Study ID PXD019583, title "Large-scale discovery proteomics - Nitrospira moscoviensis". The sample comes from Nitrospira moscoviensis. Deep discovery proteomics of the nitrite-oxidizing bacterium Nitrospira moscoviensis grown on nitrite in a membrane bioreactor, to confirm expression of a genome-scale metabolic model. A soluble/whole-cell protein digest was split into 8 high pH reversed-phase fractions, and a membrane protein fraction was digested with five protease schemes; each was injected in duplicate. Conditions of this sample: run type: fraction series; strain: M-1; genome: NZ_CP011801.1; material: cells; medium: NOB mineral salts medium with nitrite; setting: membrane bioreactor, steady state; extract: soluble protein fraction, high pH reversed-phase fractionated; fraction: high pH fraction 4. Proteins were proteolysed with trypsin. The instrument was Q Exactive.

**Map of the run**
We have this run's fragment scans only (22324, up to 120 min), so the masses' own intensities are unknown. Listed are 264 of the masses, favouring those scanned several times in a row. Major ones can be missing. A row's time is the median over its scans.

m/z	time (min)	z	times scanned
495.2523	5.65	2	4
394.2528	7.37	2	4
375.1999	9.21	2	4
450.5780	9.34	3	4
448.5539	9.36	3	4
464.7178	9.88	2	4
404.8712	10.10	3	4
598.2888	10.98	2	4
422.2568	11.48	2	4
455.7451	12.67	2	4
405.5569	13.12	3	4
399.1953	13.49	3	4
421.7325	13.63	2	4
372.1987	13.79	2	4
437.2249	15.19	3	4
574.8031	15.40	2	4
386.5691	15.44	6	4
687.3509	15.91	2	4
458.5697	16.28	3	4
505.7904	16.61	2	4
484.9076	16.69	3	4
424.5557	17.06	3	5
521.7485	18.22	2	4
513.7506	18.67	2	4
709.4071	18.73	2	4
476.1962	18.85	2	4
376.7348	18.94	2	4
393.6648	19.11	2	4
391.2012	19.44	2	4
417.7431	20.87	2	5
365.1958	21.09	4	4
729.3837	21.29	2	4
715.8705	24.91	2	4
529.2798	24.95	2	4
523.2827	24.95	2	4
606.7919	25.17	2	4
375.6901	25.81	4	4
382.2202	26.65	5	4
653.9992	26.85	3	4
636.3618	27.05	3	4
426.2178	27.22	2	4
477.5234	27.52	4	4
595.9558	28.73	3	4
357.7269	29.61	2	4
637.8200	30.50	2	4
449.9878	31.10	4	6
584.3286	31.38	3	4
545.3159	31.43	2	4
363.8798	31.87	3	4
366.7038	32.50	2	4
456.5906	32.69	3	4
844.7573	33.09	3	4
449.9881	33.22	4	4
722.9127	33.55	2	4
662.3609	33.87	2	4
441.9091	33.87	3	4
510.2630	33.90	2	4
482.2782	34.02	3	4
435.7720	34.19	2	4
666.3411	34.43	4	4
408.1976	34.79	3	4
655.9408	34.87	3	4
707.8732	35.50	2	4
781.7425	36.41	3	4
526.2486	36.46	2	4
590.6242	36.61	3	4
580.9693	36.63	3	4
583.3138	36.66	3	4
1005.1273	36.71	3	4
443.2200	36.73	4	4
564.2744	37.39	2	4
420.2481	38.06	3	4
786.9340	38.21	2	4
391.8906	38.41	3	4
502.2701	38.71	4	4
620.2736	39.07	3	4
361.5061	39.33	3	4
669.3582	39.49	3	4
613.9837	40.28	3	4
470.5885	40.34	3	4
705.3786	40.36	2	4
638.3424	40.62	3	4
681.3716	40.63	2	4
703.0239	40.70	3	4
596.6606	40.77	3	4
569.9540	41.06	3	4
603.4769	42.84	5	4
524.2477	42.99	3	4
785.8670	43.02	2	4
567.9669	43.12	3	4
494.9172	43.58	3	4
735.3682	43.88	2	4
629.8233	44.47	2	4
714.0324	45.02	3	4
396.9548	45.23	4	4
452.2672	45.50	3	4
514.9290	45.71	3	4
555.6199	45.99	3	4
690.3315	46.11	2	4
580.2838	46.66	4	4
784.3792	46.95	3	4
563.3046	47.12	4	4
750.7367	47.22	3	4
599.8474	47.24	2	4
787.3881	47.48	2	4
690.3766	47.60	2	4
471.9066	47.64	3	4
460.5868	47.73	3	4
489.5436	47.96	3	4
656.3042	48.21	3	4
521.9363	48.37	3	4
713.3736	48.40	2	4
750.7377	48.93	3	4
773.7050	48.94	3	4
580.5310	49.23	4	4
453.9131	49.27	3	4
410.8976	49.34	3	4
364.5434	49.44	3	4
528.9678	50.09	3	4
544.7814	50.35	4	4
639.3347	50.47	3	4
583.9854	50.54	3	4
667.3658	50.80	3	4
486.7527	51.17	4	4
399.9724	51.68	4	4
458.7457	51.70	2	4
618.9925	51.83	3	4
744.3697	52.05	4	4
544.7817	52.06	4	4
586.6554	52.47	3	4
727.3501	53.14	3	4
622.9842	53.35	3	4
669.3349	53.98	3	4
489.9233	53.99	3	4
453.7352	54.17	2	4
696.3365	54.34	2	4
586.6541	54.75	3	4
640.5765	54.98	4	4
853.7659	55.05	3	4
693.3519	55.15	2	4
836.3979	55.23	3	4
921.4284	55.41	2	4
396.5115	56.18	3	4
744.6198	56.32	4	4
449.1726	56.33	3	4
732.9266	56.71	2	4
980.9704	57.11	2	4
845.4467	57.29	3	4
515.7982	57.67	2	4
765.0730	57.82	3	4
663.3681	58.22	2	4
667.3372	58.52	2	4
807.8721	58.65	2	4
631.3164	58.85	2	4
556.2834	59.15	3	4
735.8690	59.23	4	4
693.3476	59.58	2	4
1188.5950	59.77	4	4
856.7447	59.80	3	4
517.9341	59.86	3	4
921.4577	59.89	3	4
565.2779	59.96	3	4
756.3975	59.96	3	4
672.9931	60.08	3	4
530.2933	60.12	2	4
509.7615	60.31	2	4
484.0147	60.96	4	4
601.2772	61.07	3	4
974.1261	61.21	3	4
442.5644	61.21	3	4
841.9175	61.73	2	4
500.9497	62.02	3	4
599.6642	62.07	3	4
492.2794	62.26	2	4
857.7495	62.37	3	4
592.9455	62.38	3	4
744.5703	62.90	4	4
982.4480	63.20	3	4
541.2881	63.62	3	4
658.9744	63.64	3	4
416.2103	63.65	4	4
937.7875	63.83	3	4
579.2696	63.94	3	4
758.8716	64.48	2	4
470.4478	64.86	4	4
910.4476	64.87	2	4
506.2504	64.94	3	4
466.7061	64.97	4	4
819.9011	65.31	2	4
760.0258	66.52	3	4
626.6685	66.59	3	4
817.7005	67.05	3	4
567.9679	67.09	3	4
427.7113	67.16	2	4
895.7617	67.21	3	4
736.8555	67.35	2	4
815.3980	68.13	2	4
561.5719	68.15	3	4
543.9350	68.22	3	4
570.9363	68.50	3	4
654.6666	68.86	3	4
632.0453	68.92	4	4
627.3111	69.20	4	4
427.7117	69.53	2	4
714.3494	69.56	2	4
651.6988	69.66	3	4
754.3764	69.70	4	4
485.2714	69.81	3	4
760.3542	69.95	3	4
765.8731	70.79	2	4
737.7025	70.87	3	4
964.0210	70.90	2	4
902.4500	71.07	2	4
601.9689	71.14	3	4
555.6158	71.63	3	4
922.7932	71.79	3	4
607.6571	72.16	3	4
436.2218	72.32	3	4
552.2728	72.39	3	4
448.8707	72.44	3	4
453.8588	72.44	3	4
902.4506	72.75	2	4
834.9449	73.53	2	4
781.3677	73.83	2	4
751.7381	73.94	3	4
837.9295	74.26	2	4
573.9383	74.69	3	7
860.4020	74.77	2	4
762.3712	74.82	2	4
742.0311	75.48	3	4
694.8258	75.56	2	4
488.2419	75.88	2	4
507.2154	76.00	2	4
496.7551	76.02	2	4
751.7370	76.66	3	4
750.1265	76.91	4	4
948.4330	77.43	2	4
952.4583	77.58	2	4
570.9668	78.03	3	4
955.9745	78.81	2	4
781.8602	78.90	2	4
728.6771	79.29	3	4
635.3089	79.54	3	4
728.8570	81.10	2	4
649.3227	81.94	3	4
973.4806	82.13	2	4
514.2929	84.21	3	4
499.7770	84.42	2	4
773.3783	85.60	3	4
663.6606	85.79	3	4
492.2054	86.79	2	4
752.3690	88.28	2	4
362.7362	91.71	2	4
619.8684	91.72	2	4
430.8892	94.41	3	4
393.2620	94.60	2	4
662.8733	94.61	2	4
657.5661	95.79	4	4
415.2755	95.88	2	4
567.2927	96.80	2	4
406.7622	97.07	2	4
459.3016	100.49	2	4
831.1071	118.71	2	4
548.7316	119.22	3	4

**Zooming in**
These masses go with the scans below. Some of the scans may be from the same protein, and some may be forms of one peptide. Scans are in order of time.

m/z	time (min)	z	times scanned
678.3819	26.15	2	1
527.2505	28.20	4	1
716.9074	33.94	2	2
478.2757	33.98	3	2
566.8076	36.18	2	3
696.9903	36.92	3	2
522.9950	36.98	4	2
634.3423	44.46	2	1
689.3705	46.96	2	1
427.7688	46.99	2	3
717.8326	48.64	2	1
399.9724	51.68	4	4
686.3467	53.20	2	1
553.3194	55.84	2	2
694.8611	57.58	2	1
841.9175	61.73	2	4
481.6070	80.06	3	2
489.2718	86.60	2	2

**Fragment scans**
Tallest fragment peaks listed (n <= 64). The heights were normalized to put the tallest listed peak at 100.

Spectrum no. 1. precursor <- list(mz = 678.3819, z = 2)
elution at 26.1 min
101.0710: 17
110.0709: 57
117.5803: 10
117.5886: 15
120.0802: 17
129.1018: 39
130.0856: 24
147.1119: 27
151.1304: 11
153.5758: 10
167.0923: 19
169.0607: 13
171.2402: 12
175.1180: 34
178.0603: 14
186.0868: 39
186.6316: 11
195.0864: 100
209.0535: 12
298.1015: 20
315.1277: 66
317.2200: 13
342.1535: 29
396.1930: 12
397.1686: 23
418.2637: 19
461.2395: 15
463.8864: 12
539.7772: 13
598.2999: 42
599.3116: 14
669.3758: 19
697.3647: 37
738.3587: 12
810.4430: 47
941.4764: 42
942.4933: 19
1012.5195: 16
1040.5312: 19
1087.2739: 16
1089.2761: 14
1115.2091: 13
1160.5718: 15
ID: QSVREPLQTGIK (very likely, 90%)
Explained peaks:
a1 101.07
y1-H2O 129.10
y1-NH3 130.09
y1 147.11
y3 317.22
y4 418.26
b8-NH3²⁺ 461.24
precursor-H2O²⁺ 669.38
b6 697.36
b7 810.44

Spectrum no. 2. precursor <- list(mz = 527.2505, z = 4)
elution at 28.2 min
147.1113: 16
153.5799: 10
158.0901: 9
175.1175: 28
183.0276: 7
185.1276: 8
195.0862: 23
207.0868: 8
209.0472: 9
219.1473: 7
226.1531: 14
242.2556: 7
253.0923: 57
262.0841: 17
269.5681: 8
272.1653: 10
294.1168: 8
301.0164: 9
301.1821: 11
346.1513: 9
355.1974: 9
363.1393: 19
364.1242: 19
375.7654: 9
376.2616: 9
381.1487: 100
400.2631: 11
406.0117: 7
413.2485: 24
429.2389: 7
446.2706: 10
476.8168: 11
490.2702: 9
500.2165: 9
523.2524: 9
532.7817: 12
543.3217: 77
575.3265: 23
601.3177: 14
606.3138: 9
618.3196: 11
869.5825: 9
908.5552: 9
ID: C[Carbamidomethyl]EGHQGHVFNDGPKPTGLR (very likely, 90%)
Explained peaks:
y1-NH3 158.09
y1 175.12
a2 262.08
y5²⁺ 272.17
y8²⁺ 413.25
y4-NH3 429.24
y4 446.27
y5 543.32
y11²⁺ 601.32
y17³⁺ 606.31

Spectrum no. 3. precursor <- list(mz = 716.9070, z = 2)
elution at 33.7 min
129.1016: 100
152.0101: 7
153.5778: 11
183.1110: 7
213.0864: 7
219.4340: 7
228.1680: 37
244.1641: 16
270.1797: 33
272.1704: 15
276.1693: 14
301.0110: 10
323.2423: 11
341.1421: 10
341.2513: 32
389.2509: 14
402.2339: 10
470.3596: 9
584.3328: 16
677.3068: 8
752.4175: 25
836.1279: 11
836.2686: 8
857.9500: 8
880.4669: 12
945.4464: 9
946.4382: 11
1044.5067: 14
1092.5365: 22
ID: VKIPDGAPAPAATPK (very likely, 90%)
Explained peaks:
y1-H2O 129.10
b2 228.17
y2 244.16
b3-H2O 323.24
internal PDGA 341.14
b3 341.25
y6 584.33
y8 752.42

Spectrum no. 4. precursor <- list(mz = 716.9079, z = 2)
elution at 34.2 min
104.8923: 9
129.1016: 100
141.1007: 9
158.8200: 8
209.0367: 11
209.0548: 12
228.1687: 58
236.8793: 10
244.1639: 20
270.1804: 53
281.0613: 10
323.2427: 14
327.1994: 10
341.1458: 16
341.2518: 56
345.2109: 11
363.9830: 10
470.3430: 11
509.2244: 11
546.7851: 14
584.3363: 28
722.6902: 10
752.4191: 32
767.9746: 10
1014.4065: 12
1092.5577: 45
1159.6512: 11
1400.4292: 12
The same precursor as scan 3 and at about the same time. Shared peaks include that scan's b2, b3, y2, y6 and y8.
ID: VKIPDGAPAPAATPK (very likely, 90%)
Explained peaks:
y1-H2O 129.10
b2 228.17
y2 244.16
b3-H2O 323.24
y3-H2O 327.20
internal PDGA 341.15
b3 341.25
y3 345.21
y12²⁺ 546.79
y6 584.34
y8 752.42
y12 1092.56

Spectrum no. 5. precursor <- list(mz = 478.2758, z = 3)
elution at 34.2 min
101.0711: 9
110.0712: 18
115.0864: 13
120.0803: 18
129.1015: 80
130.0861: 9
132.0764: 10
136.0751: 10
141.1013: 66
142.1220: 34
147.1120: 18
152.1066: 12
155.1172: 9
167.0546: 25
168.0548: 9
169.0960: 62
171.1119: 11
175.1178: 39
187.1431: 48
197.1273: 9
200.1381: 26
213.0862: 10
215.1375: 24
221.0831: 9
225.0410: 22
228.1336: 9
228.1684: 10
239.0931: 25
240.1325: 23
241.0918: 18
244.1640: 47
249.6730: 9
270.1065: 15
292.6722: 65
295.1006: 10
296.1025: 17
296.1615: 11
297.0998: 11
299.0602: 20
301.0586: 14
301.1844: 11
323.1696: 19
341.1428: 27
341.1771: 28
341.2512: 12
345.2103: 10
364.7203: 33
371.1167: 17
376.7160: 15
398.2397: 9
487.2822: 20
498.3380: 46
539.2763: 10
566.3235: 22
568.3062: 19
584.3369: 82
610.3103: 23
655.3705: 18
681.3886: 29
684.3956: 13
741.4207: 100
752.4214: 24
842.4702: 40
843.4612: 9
The same neutral mass as scan 4, at another charge and at about the same time. Shared peaks include scan 4's b2, b3, y2, y3, y6 and y8.
ID: VKIPDGAPAPAATPK (near certain, 99%)
Explained peaks:
y1-H2O 129.10
y1-NH3 130.09
y1 147.11
b2 228.17
internal APA 240.13
y2 244.16
internal PDG 270.11
y6²⁺ 292.67
internal PDGA 341.14
internal PAAT 341.18
b3 341.25
y3 345.21
y8²⁺ 376.72
y4-H2O 398.24
y5 487.28
y6-H2O 566.32
y6 584.34
y7 655.37
b7 681.39
y8 752.42
Likely interfering peptide: LTGGEPLLR, 2+, precursor 478.28. Ions: y1 175.12, b2 215.14, y4 498.34, y6 684.40, y7 741.42, y8 842.47

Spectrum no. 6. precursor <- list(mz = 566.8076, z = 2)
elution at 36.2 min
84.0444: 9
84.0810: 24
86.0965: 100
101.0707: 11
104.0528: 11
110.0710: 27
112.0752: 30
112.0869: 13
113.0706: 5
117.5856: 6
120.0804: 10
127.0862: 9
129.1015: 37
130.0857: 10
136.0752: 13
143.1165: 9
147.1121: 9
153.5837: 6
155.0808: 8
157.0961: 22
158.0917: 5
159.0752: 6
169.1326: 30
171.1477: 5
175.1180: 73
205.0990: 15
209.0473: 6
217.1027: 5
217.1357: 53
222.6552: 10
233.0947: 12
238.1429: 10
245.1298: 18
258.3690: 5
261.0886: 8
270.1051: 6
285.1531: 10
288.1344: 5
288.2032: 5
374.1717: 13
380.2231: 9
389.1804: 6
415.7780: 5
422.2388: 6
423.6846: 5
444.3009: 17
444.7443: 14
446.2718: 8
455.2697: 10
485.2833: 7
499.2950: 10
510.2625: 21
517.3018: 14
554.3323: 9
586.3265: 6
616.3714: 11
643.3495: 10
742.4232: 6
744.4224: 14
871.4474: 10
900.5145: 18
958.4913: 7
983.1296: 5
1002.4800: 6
ID: TMK[Formyl]QVAGTLR (very likely, 85%)
Explained peaks:
Imm-Q-NH3 84.04
Imm-L/I 86.10
Imm-Q 101.07
Imm-M 104.05
Imm-R-NH3 112.09
y1-NH3 158.09
y1 175.12
a2 205.10
b2 233.09
y2 288.20
b3 389.18
y4 446.27
y5-H2O 499.30
y5 517.30
y6 616.37
y7 744.42
y8 900.51
b9 958.49

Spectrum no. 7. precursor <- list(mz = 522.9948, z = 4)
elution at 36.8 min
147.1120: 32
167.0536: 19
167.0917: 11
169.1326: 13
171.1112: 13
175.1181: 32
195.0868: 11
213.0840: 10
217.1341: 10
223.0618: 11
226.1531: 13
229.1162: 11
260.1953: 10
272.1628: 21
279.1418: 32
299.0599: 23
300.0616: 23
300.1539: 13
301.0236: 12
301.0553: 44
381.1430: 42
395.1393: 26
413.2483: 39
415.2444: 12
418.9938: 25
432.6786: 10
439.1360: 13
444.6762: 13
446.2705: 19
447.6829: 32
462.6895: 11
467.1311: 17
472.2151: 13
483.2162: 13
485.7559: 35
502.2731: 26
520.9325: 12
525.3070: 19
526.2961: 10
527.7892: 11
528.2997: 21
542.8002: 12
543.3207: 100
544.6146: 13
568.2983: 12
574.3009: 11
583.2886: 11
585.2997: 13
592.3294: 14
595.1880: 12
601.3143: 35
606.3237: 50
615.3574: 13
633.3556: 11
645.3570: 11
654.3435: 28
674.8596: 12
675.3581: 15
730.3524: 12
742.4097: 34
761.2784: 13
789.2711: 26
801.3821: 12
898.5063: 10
Against scan 2, the neutral mass is about 17.02 Da lighter. The peaks in common include scan 2's y1, y4, y5, y5²⁺, y8²⁺ and y11²⁺.
ID: C[Pyro-carbamidomethyl]EGHQGHVFNDGPKPTGLR (likely, 70%)
Explained peaks:
y1 175.12
y5²⁺ 272.16
b7²⁺ 395.14
y8²⁺ 413.25
a4 439.14
b8²⁺ 444.68
y4 446.27
b4 467.13
y5-H2O 525.31
y5-NH3 526.30
y10²⁺ 527.79
y5 543.32
b5 595.19
y11²⁺ 601.31
a7 761.28
b7 789.27

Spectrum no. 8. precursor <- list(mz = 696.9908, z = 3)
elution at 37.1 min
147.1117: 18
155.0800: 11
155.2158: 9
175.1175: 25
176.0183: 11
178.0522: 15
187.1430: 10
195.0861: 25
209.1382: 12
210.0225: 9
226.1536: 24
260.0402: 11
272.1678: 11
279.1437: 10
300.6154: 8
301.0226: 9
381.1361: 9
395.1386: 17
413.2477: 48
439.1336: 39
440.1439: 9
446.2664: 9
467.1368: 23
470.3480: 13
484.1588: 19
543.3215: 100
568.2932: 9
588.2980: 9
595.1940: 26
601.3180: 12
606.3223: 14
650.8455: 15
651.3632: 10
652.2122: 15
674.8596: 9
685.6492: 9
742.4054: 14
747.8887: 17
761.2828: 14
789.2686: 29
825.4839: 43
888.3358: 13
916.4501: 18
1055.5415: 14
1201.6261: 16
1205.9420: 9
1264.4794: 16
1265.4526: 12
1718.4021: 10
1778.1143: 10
Compared with scan 2, the neutral mass is about 17.02 Da lighter. Recurring here: scan 2's y1, y4, y5, y5²⁺, y8²⁺ and y11²⁺.
ID: C[Pyro-carbamidomethyl]EGHQGHVFNDGPKPTGLR (likely, 70%)
Explained peaks:
internal GP 155.08
y1 175.12
internal GH 195.09
internal PK 226.15
y5²⁺ 272.17
b7²⁺ 395.14
y8²⁺ 413.25
a4 439.13
y4 446.27
b4 467.14
y5 543.32
b5 595.19
y11²⁺ 601.32
y12²⁺ 650.85
b6 652.21
y14²⁺ 747.89
b7 789.27
y8 825.48
b8 888.34
y11 1201.63
b11 1264.48

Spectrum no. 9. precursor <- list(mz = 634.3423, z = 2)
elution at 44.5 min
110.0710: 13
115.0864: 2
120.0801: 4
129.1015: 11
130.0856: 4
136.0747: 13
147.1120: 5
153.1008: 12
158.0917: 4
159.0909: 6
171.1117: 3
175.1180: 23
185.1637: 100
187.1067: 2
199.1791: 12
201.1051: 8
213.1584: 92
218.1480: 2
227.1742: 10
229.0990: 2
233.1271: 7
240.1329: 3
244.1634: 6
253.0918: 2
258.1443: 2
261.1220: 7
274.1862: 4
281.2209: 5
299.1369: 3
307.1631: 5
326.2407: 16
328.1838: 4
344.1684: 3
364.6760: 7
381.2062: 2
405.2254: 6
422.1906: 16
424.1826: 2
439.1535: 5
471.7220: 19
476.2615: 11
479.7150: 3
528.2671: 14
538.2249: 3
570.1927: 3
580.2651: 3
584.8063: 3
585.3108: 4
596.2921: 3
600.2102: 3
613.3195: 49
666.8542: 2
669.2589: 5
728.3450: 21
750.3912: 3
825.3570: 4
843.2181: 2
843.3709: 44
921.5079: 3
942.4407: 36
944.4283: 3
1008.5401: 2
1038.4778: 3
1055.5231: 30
ID: VLLVDDHAMVR (near certain, 99%)
Explained peaks:
Imm-H 110.07
y1-NH3 158.09
y1 175.12
a2 185.16
internal LL-CO 199.18
b2 213.16
internal LL 227.17
internal DH 253.09
y2 274.19
y5²⁺ 307.16
b3 326.24
internal LVD 328.18
y6²⁺ 364.68
y3 405.23
y7²⁺ 422.19
internal DDHA 439.15
y8²⁺ 471.72
y4 476.26
y9²⁺ 528.27
y10²⁺ 584.81
y10²⁺ iso1 585.31
y5-NH3 596.29
y5 613.32
y6 728.35
y7-H2O 825.36
y7 843.37
y8 942.44
y9 1055.52

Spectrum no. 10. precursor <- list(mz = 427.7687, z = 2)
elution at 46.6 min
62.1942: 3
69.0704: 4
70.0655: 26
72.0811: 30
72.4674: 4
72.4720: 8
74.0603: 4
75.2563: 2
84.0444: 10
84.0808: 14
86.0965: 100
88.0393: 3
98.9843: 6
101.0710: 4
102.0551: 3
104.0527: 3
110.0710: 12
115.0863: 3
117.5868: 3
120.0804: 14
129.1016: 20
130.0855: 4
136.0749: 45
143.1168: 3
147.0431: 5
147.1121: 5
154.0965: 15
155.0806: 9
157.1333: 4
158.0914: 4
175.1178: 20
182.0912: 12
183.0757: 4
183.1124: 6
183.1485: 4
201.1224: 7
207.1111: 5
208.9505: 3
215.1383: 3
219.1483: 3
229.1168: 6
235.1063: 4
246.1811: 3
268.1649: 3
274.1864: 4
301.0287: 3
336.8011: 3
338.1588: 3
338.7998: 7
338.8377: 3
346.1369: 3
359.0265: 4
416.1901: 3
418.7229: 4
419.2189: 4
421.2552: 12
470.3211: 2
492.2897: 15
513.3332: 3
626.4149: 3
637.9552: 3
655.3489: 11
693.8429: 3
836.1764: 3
ID: IDIGPIVK (very likely, 95%)
Explained peaks:
Imm-P 70.07
Imm-V 72.08
Imm-K-NH3 84.08
Imm-L/I 86.10
Imm-D 88.04
y1-H2O 129.10
y1-NH3 130.09
y1 147.11
a2 201.12
b2 229.12
y2 246.18
internal IGP 268.16
y5 513.33
y6 626.41

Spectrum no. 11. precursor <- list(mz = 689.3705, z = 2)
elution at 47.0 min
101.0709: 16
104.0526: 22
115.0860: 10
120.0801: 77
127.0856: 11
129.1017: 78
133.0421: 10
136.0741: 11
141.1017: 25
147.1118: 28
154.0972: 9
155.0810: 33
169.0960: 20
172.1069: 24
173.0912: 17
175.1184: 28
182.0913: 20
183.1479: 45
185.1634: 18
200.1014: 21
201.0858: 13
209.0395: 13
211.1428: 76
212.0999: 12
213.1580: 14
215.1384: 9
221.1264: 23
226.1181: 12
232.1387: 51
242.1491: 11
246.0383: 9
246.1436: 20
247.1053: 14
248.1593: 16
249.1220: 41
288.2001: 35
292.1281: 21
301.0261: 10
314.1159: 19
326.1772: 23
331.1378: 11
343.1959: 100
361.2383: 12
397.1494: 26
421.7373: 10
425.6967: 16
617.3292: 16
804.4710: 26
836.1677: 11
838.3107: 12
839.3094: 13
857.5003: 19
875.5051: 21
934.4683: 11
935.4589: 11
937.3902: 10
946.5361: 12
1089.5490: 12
ID: QAMTAAGATTLITK (near certain, 99%)
Explained peaks:
a1 101.07
Imm-M 104.05
y1-H2O 129.10
y1 147.11
a2 172.11
b2-H2O 182.09
b2 200.10
y2 248.16
b3-NH3 314.12
b3 331.14
y3 361.24
y8 804.47
y9-H2O 857.50
y9 875.51
y10 946.54

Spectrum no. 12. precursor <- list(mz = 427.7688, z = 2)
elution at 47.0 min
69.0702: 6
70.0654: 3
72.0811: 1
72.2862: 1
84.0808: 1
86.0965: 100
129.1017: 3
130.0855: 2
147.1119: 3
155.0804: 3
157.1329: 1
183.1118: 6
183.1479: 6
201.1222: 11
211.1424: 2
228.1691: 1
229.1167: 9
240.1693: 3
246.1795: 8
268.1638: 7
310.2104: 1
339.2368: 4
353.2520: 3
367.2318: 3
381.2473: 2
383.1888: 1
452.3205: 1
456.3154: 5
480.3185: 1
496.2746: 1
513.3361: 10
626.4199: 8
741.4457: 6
The same precursor as scan 10 and at about the same time. Shared peaks include that scan's b2, y1, y2, y5 and y6.
ID: IDIGPIVK (near certain, 99%)
Explained peaks:
Imm-P 70.07
Imm-V 72.08
Imm-K-NH3 84.08
Imm-L/I 86.10
y1-H2O 129.10
y1-NH3 130.09
y1 147.11
internal GP 155.08
internal PI-CO 183.15
a2 201.12
internal PI 211.14
y2-H2O 228.17
b2 229.12
y2 246.18
internal IGP 268.16
internal PIV 310.21
internal GPIV 367.23
internal IGPI 381.25
internal DIGP 383.19
y4 456.32
b5 496.27
y5 513.34
y6 626.42
y7 741.45

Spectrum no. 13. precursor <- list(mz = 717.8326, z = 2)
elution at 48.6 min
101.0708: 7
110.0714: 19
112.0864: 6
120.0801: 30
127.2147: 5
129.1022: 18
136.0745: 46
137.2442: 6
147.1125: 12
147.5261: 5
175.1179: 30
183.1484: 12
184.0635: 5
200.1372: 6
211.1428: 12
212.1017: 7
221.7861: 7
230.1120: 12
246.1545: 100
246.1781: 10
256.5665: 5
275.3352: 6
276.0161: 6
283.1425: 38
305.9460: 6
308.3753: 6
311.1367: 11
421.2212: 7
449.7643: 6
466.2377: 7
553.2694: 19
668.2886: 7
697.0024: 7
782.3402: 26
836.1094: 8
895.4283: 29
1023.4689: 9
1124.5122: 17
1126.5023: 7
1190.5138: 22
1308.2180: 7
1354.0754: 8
ID: YFTQLNDSYQR (near certain, 99%)
Explained peaks:
Imm-Q 101.07
Imm-R-NH3 112.09
Imm-F 120.08
Imm-Y 136.07
y1 175.12
internal TQ-H2O 212.10
internal TQ 230.11
a2 283.14
b2 311.14
y3 466.24
y4 553.27
y5 668.29
y6 782.34
y7 895.43
y8 1023.47
y9 1124.51

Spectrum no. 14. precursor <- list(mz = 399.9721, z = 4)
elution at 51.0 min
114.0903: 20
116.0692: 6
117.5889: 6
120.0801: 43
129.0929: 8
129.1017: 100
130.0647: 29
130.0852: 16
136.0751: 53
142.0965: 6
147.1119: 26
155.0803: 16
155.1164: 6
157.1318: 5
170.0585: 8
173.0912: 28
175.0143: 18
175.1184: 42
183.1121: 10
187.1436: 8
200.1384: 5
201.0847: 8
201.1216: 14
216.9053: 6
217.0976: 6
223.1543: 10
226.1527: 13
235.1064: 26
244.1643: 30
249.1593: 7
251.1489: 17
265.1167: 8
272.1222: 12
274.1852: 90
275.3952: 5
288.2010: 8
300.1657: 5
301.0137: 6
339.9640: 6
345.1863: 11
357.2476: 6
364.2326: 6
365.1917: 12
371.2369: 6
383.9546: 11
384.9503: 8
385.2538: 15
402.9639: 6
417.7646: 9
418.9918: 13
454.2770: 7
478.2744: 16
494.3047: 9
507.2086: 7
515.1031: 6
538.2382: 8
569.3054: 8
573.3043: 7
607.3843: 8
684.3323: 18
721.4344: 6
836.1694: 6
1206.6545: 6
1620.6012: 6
ID: AEYKDGVLNLHLPK (near certain, 99%)
Explained peaks:
y1-H2O 129.10
y1-NH3 130.09
Imm-Y 136.08
y1 147.11
a2 173.09
b2 201.08
y2-H2O 226.15
y2 244.16
internal DGV 272.12
y3 357.25
internal LHL 364.23
internal NLH 365.19
y7²⁺ 417.76
internal LNLH 478.27
y4 494.30
y5 607.38
y6 721.43

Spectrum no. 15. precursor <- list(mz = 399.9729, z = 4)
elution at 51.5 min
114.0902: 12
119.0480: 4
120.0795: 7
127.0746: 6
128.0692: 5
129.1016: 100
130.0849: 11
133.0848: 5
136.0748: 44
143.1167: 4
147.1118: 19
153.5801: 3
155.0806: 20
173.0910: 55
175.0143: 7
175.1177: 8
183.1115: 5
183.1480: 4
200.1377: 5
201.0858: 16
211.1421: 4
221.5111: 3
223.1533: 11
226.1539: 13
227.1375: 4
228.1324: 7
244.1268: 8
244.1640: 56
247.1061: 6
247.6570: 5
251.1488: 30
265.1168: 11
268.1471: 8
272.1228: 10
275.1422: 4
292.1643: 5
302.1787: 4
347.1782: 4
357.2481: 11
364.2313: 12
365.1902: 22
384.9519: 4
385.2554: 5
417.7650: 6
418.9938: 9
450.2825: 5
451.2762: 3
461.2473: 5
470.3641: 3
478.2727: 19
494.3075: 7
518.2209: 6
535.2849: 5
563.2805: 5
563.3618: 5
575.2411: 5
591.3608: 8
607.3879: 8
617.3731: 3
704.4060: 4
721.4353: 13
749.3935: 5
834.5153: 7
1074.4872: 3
Same precursor as scan 14 and at about the same time. Recurring here: scan 14's b2, y1, y2, y3, y4, y5, y6 and y7²⁺.
ID: AEYKDGVLNLHLPK (near certain, 99%)
Explained peaks:
y1-H2O 129.10
y1-NH3 130.08
Imm-Y 136.07
y1 147.11
a2 173.09
b2 201.09
y2-H2O 226.15
y2-NH3 227.14
y2 244.16
y4²⁺ 247.66
internal DGV 272.12
y3 357.25
internal LHL 364.23
internal NLH 365.19
y7²⁺ 417.77
internal LNLH 478.27
y4 494.31
y5 607.39
y11²⁺ 617.37
y6-NH3 704.41
y6 721.44
y7 834.52

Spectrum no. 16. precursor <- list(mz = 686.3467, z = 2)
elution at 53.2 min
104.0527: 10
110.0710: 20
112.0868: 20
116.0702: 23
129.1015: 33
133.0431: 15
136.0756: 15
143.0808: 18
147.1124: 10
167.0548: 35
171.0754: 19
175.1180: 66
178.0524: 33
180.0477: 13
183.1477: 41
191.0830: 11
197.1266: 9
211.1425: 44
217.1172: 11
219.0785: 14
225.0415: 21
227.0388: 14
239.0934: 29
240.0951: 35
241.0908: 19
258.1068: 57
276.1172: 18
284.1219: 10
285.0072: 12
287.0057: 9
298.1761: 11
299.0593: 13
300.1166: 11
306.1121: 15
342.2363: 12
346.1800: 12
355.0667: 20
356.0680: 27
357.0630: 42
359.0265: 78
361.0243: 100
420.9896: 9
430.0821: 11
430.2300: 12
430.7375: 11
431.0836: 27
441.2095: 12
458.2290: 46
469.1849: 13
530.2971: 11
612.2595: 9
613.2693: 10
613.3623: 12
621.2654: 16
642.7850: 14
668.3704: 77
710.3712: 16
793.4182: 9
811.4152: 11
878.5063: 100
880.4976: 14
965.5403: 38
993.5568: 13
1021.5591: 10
ID: STSMSPLPIPADR (near certain, 99%)
Explained peaks:
Imm-M 104.05
Imm-R-NH3 112.09
b2-H2O 171.08
y1 175.12
b3-H2O 258.11
b3 276.12
internal PAD 284.12
internal SPL 298.18
internal SMS 306.11
y4-NH3 441.21
y4 458.23
y6 668.37
y8 878.51
y9 965.54

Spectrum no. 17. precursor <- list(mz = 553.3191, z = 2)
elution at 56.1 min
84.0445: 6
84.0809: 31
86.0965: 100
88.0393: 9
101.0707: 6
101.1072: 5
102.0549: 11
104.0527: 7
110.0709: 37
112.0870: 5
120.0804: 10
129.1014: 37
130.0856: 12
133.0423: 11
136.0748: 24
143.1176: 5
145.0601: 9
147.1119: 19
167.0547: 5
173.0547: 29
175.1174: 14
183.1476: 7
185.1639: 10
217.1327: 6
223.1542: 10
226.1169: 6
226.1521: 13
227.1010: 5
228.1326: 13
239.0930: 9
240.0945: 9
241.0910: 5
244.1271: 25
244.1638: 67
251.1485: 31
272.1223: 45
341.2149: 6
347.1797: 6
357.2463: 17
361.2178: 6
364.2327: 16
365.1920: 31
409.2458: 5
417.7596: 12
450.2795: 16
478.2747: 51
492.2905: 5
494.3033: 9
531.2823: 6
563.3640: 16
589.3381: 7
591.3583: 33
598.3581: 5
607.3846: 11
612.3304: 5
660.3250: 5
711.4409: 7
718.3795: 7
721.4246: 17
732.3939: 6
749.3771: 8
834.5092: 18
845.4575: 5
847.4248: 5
Compared with scan 14, this peptide measures about 491.24 Da lighter. The peaks in common include scan 14's y1, y2, y3, y4, y5, y6 and y7²⁺.
ID: DGVLNLHLPK (near certain, 99%)
Explained peaks:
Imm-K-NH3 84.08
Imm-L/I 86.10
a1 88.04
Imm-K 101.11
Imm-H 110.07
y1-H2O 129.10
y1-NH3 130.09
a2 145.06
y1 147.11
b2 173.05
internal LH-CO 223.15
y2-H2O 226.15
internal LN 228.13
a3 244.13
y2 244.16
internal LH 251.15
b3 272.12
internal LNL 341.21
y3 357.25
y6²⁺ 361.22
internal LHL 364.23
internal NLH 365.19
y7-NH3²⁺ 409.25
y7²⁺ 417.76
internal LNLH 478.27
y4 494.30
y5 607.38
b6 612.33
y6 721.42
b7 749.38
y7 834.51

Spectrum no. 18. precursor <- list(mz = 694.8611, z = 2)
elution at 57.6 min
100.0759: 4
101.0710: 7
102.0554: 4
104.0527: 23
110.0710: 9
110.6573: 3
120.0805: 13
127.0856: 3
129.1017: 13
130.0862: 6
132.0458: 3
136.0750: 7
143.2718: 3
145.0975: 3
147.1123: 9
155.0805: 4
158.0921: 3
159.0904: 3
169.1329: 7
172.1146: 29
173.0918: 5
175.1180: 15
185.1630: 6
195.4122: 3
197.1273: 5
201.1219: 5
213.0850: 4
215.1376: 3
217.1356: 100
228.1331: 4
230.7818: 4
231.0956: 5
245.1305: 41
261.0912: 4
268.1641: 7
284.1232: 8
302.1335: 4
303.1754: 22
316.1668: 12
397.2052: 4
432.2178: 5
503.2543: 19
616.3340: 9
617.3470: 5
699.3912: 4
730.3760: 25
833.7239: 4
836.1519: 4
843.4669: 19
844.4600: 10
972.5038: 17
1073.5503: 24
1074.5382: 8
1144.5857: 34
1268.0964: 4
ID: MLATELNLAEQR (near certain, 99%)
Explained peaks:
Imm-Q 101.07
Imm-E 102.06
Imm-M 104.05
internal AT-CO 145.10
internal AT-H2O 155.08
y1-NH3 158.09
internal AT 173.09
y1 175.12
internal TE-H2O 213.09
a2 217.14
internal LN 228.13
internal TE 231.10
b2 245.13
internal ATE-H2O 284.12
internal ATE 302.13
y2 303.18
b3 316.17
y3 432.22
y4 503.25
y5 616.33
y6 730.38
y7 843.47
y8 972.50
y9 1073.55
y10 1144.59

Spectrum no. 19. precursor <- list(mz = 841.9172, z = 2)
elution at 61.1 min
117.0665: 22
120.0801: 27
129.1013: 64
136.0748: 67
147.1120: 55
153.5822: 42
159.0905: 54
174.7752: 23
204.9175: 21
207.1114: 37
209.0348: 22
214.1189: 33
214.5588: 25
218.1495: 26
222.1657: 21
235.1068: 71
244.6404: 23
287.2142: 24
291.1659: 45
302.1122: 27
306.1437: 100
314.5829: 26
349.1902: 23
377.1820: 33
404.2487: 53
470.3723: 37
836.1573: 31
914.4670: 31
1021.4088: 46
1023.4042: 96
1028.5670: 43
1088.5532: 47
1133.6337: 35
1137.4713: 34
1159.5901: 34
ID: YAAAFAGQDGEVVISGK (near certain, 99%)
Explained peaks:
Imm-F 120.08
y1-H2O 129.10
Imm-Y 136.07
y1 147.11
a2 207.11
internal AAA 214.12
b2 235.11
y3 291.17
b3 306.14
b4 377.18
y4 404.25
y11 1088.55
y12 1159.59

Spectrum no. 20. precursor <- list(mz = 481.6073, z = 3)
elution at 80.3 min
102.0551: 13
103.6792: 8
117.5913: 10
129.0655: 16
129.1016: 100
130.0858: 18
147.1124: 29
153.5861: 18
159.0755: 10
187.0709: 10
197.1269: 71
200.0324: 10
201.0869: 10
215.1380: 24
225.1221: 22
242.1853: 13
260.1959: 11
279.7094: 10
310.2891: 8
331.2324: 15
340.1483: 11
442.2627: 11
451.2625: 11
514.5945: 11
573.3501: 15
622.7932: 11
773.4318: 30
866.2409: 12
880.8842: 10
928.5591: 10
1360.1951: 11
ID: ELDALKAELEALK (near certain, 99%)
Explained peaks:
a1 102.06
y1-H2O 129.10
y1-NH3 130.09
y1 147.11
a2 215.14
b2-H2O 225.12
y2-H2O 242.19
y2 260.20
y3 331.23
b3-H2O 340.15
y4-H2O 442.26
y8²⁺ 451.26
y5 573.35
y7 773.43

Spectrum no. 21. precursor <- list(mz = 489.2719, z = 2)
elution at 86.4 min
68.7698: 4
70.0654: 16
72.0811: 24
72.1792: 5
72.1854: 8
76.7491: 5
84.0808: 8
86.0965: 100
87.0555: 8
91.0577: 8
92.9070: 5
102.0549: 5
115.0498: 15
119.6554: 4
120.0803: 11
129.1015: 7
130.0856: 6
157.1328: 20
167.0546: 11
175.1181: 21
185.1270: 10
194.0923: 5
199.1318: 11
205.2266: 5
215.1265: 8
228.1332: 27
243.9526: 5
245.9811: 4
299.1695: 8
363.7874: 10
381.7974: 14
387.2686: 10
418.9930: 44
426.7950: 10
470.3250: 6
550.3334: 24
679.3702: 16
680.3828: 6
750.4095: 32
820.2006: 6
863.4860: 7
ID: [Carbamyl]-ALAEYLVR (very likely, 85%)
Explained peaks:
Imm-V 72.08
Imm-L/I 86.10
a1 87.06
Imm-E 102.05
b1 115.05
internal LA-CO 157.13
y1 175.12
internal LA 185.13
b2 228.13
b3 299.17
y3 387.27
y4 550.33
y5 679.37
y6 750.41
y7 863.49

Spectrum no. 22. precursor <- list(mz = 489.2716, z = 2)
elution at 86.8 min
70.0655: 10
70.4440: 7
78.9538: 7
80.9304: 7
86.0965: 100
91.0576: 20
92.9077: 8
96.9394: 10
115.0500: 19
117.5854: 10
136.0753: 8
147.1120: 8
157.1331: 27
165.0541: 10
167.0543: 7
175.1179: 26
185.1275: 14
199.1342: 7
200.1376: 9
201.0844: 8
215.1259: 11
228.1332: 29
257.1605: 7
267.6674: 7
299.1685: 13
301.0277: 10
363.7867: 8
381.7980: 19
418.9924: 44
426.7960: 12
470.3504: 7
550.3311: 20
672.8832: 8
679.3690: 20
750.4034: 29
Same precursor as scan 21 and at about the same time. Recurring here: scan 21's b1, b2, b3, y1, y4, y5 and y6.
ID: [Carbamyl]-ALAEYLVR (very likely, 85%)
Explained peaks:
Imm-L/I 86.10
b1 115.05
Imm-Y 136.08
internal LA-CO 157.13
y1 175.12
internal LA 185.13
a2 200.14
internal AE 201.08
b2 228.13
y2-NH3 257.16
b3 299.17
y4 550.33
y5 679.37
y6 750.40

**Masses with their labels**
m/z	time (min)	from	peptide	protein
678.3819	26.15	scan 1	QSVREPLQTGIK	atpA
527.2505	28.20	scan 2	C[Carbamidomethyl]EGHQGHVFNDGPKPTGLR	msrB
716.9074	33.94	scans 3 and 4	VKIPDGAPAPAATPK	rsfS
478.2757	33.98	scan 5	VKIPDGAPAPAATPK	rsfS
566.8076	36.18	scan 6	TMK[Formyl]QVAGTLR	atpA
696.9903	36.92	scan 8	C[Pyro-carbamidomethyl]EGHQGHVFNDGPKPTGLR (uncertain)	msrB, if the peptide is right
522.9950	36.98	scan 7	C[Pyro-carbamidomethyl]EGHQGHVFNDGPKPTGLR (uncertain)	msrB, if the peptide is right
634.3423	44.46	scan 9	VLLVDDHAMVR	histidine kinase (A0A0K2GFN3)
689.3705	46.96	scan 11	QAMTAAGATTLITK	a variant or close relative of histidine kinase (A0A0K2GFN3)
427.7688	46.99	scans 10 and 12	IDIGPIVK	msrB
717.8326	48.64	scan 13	YFTQLNDSYQR	CMP/dCMP-type deaminase domain-containing protein (A0A0K2G9Z9)
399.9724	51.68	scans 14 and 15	AEYKDGVLNLHLPK	Heat shock protein, Hsp20 family (A0A0K2GC20)
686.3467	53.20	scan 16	STSMSPLPIPADR	CMP/dCMP-type deaminase domain-containing protein (A0A0K2G9Z9)
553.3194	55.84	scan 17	DGVLNLHLPK	Heat shock protein, Hsp20 family (A0A0K2GC20)
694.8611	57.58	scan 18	MLATELNLAEQR	histidine kinase (A0A0K2GFN3)
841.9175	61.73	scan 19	YAAAFAGQDGEVVISGK	Lipoprotein (A0A0K2GAH5)
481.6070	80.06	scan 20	ELDALKAELEALK	Uncharacterized protein (A0A0K2GAR3)
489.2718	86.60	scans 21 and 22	[Carbamyl]-ALAEYLVR	Lipoprotein (A0A0K2GAH5)

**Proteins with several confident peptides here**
- Scans 1 and 6: 2 peptides of ATP synthase subunit alpha (atpA, A0A0K2G725). These scans cover residues 140-151 and 374-383 of its 505 residues.
- Scans 2, 10 and 12: 2 peptides of peptide-methionine (R)-S-oxide reductase (msrB, A0A0K2GDQ0). These scans cover residues 5-12 and 108-126 of its 139 residues. Scans 7 and 8 may belong here too.
- Scans 9, 11 and 18: 3 peptides of histidine kinase (NITMOv2_3271, A0A0K2GFN3) or of its close relatives.
- Scans 13 and 16: 2 peptides of CMP/dCMP-type deaminase domain-containing protein (NITMOv2_1374, A0A0K2G9Z9). These scans cover residues 265-277 and 282-292 of its 381 residues.
- Scans 14, 15 and 17: 2 peptides of Heat shock protein, Hsp20 family (NITMOv2_2089, A0A0K2GC20). These scans cover residues 121-134 of its 148 residues.
- Scans 19, 21 and 22: 2 peptides of Lipoprotein (NITMOv2_1176, A0A0K2GAH5). These scans cover residues 92-99 and 106-122 of its 207 residues.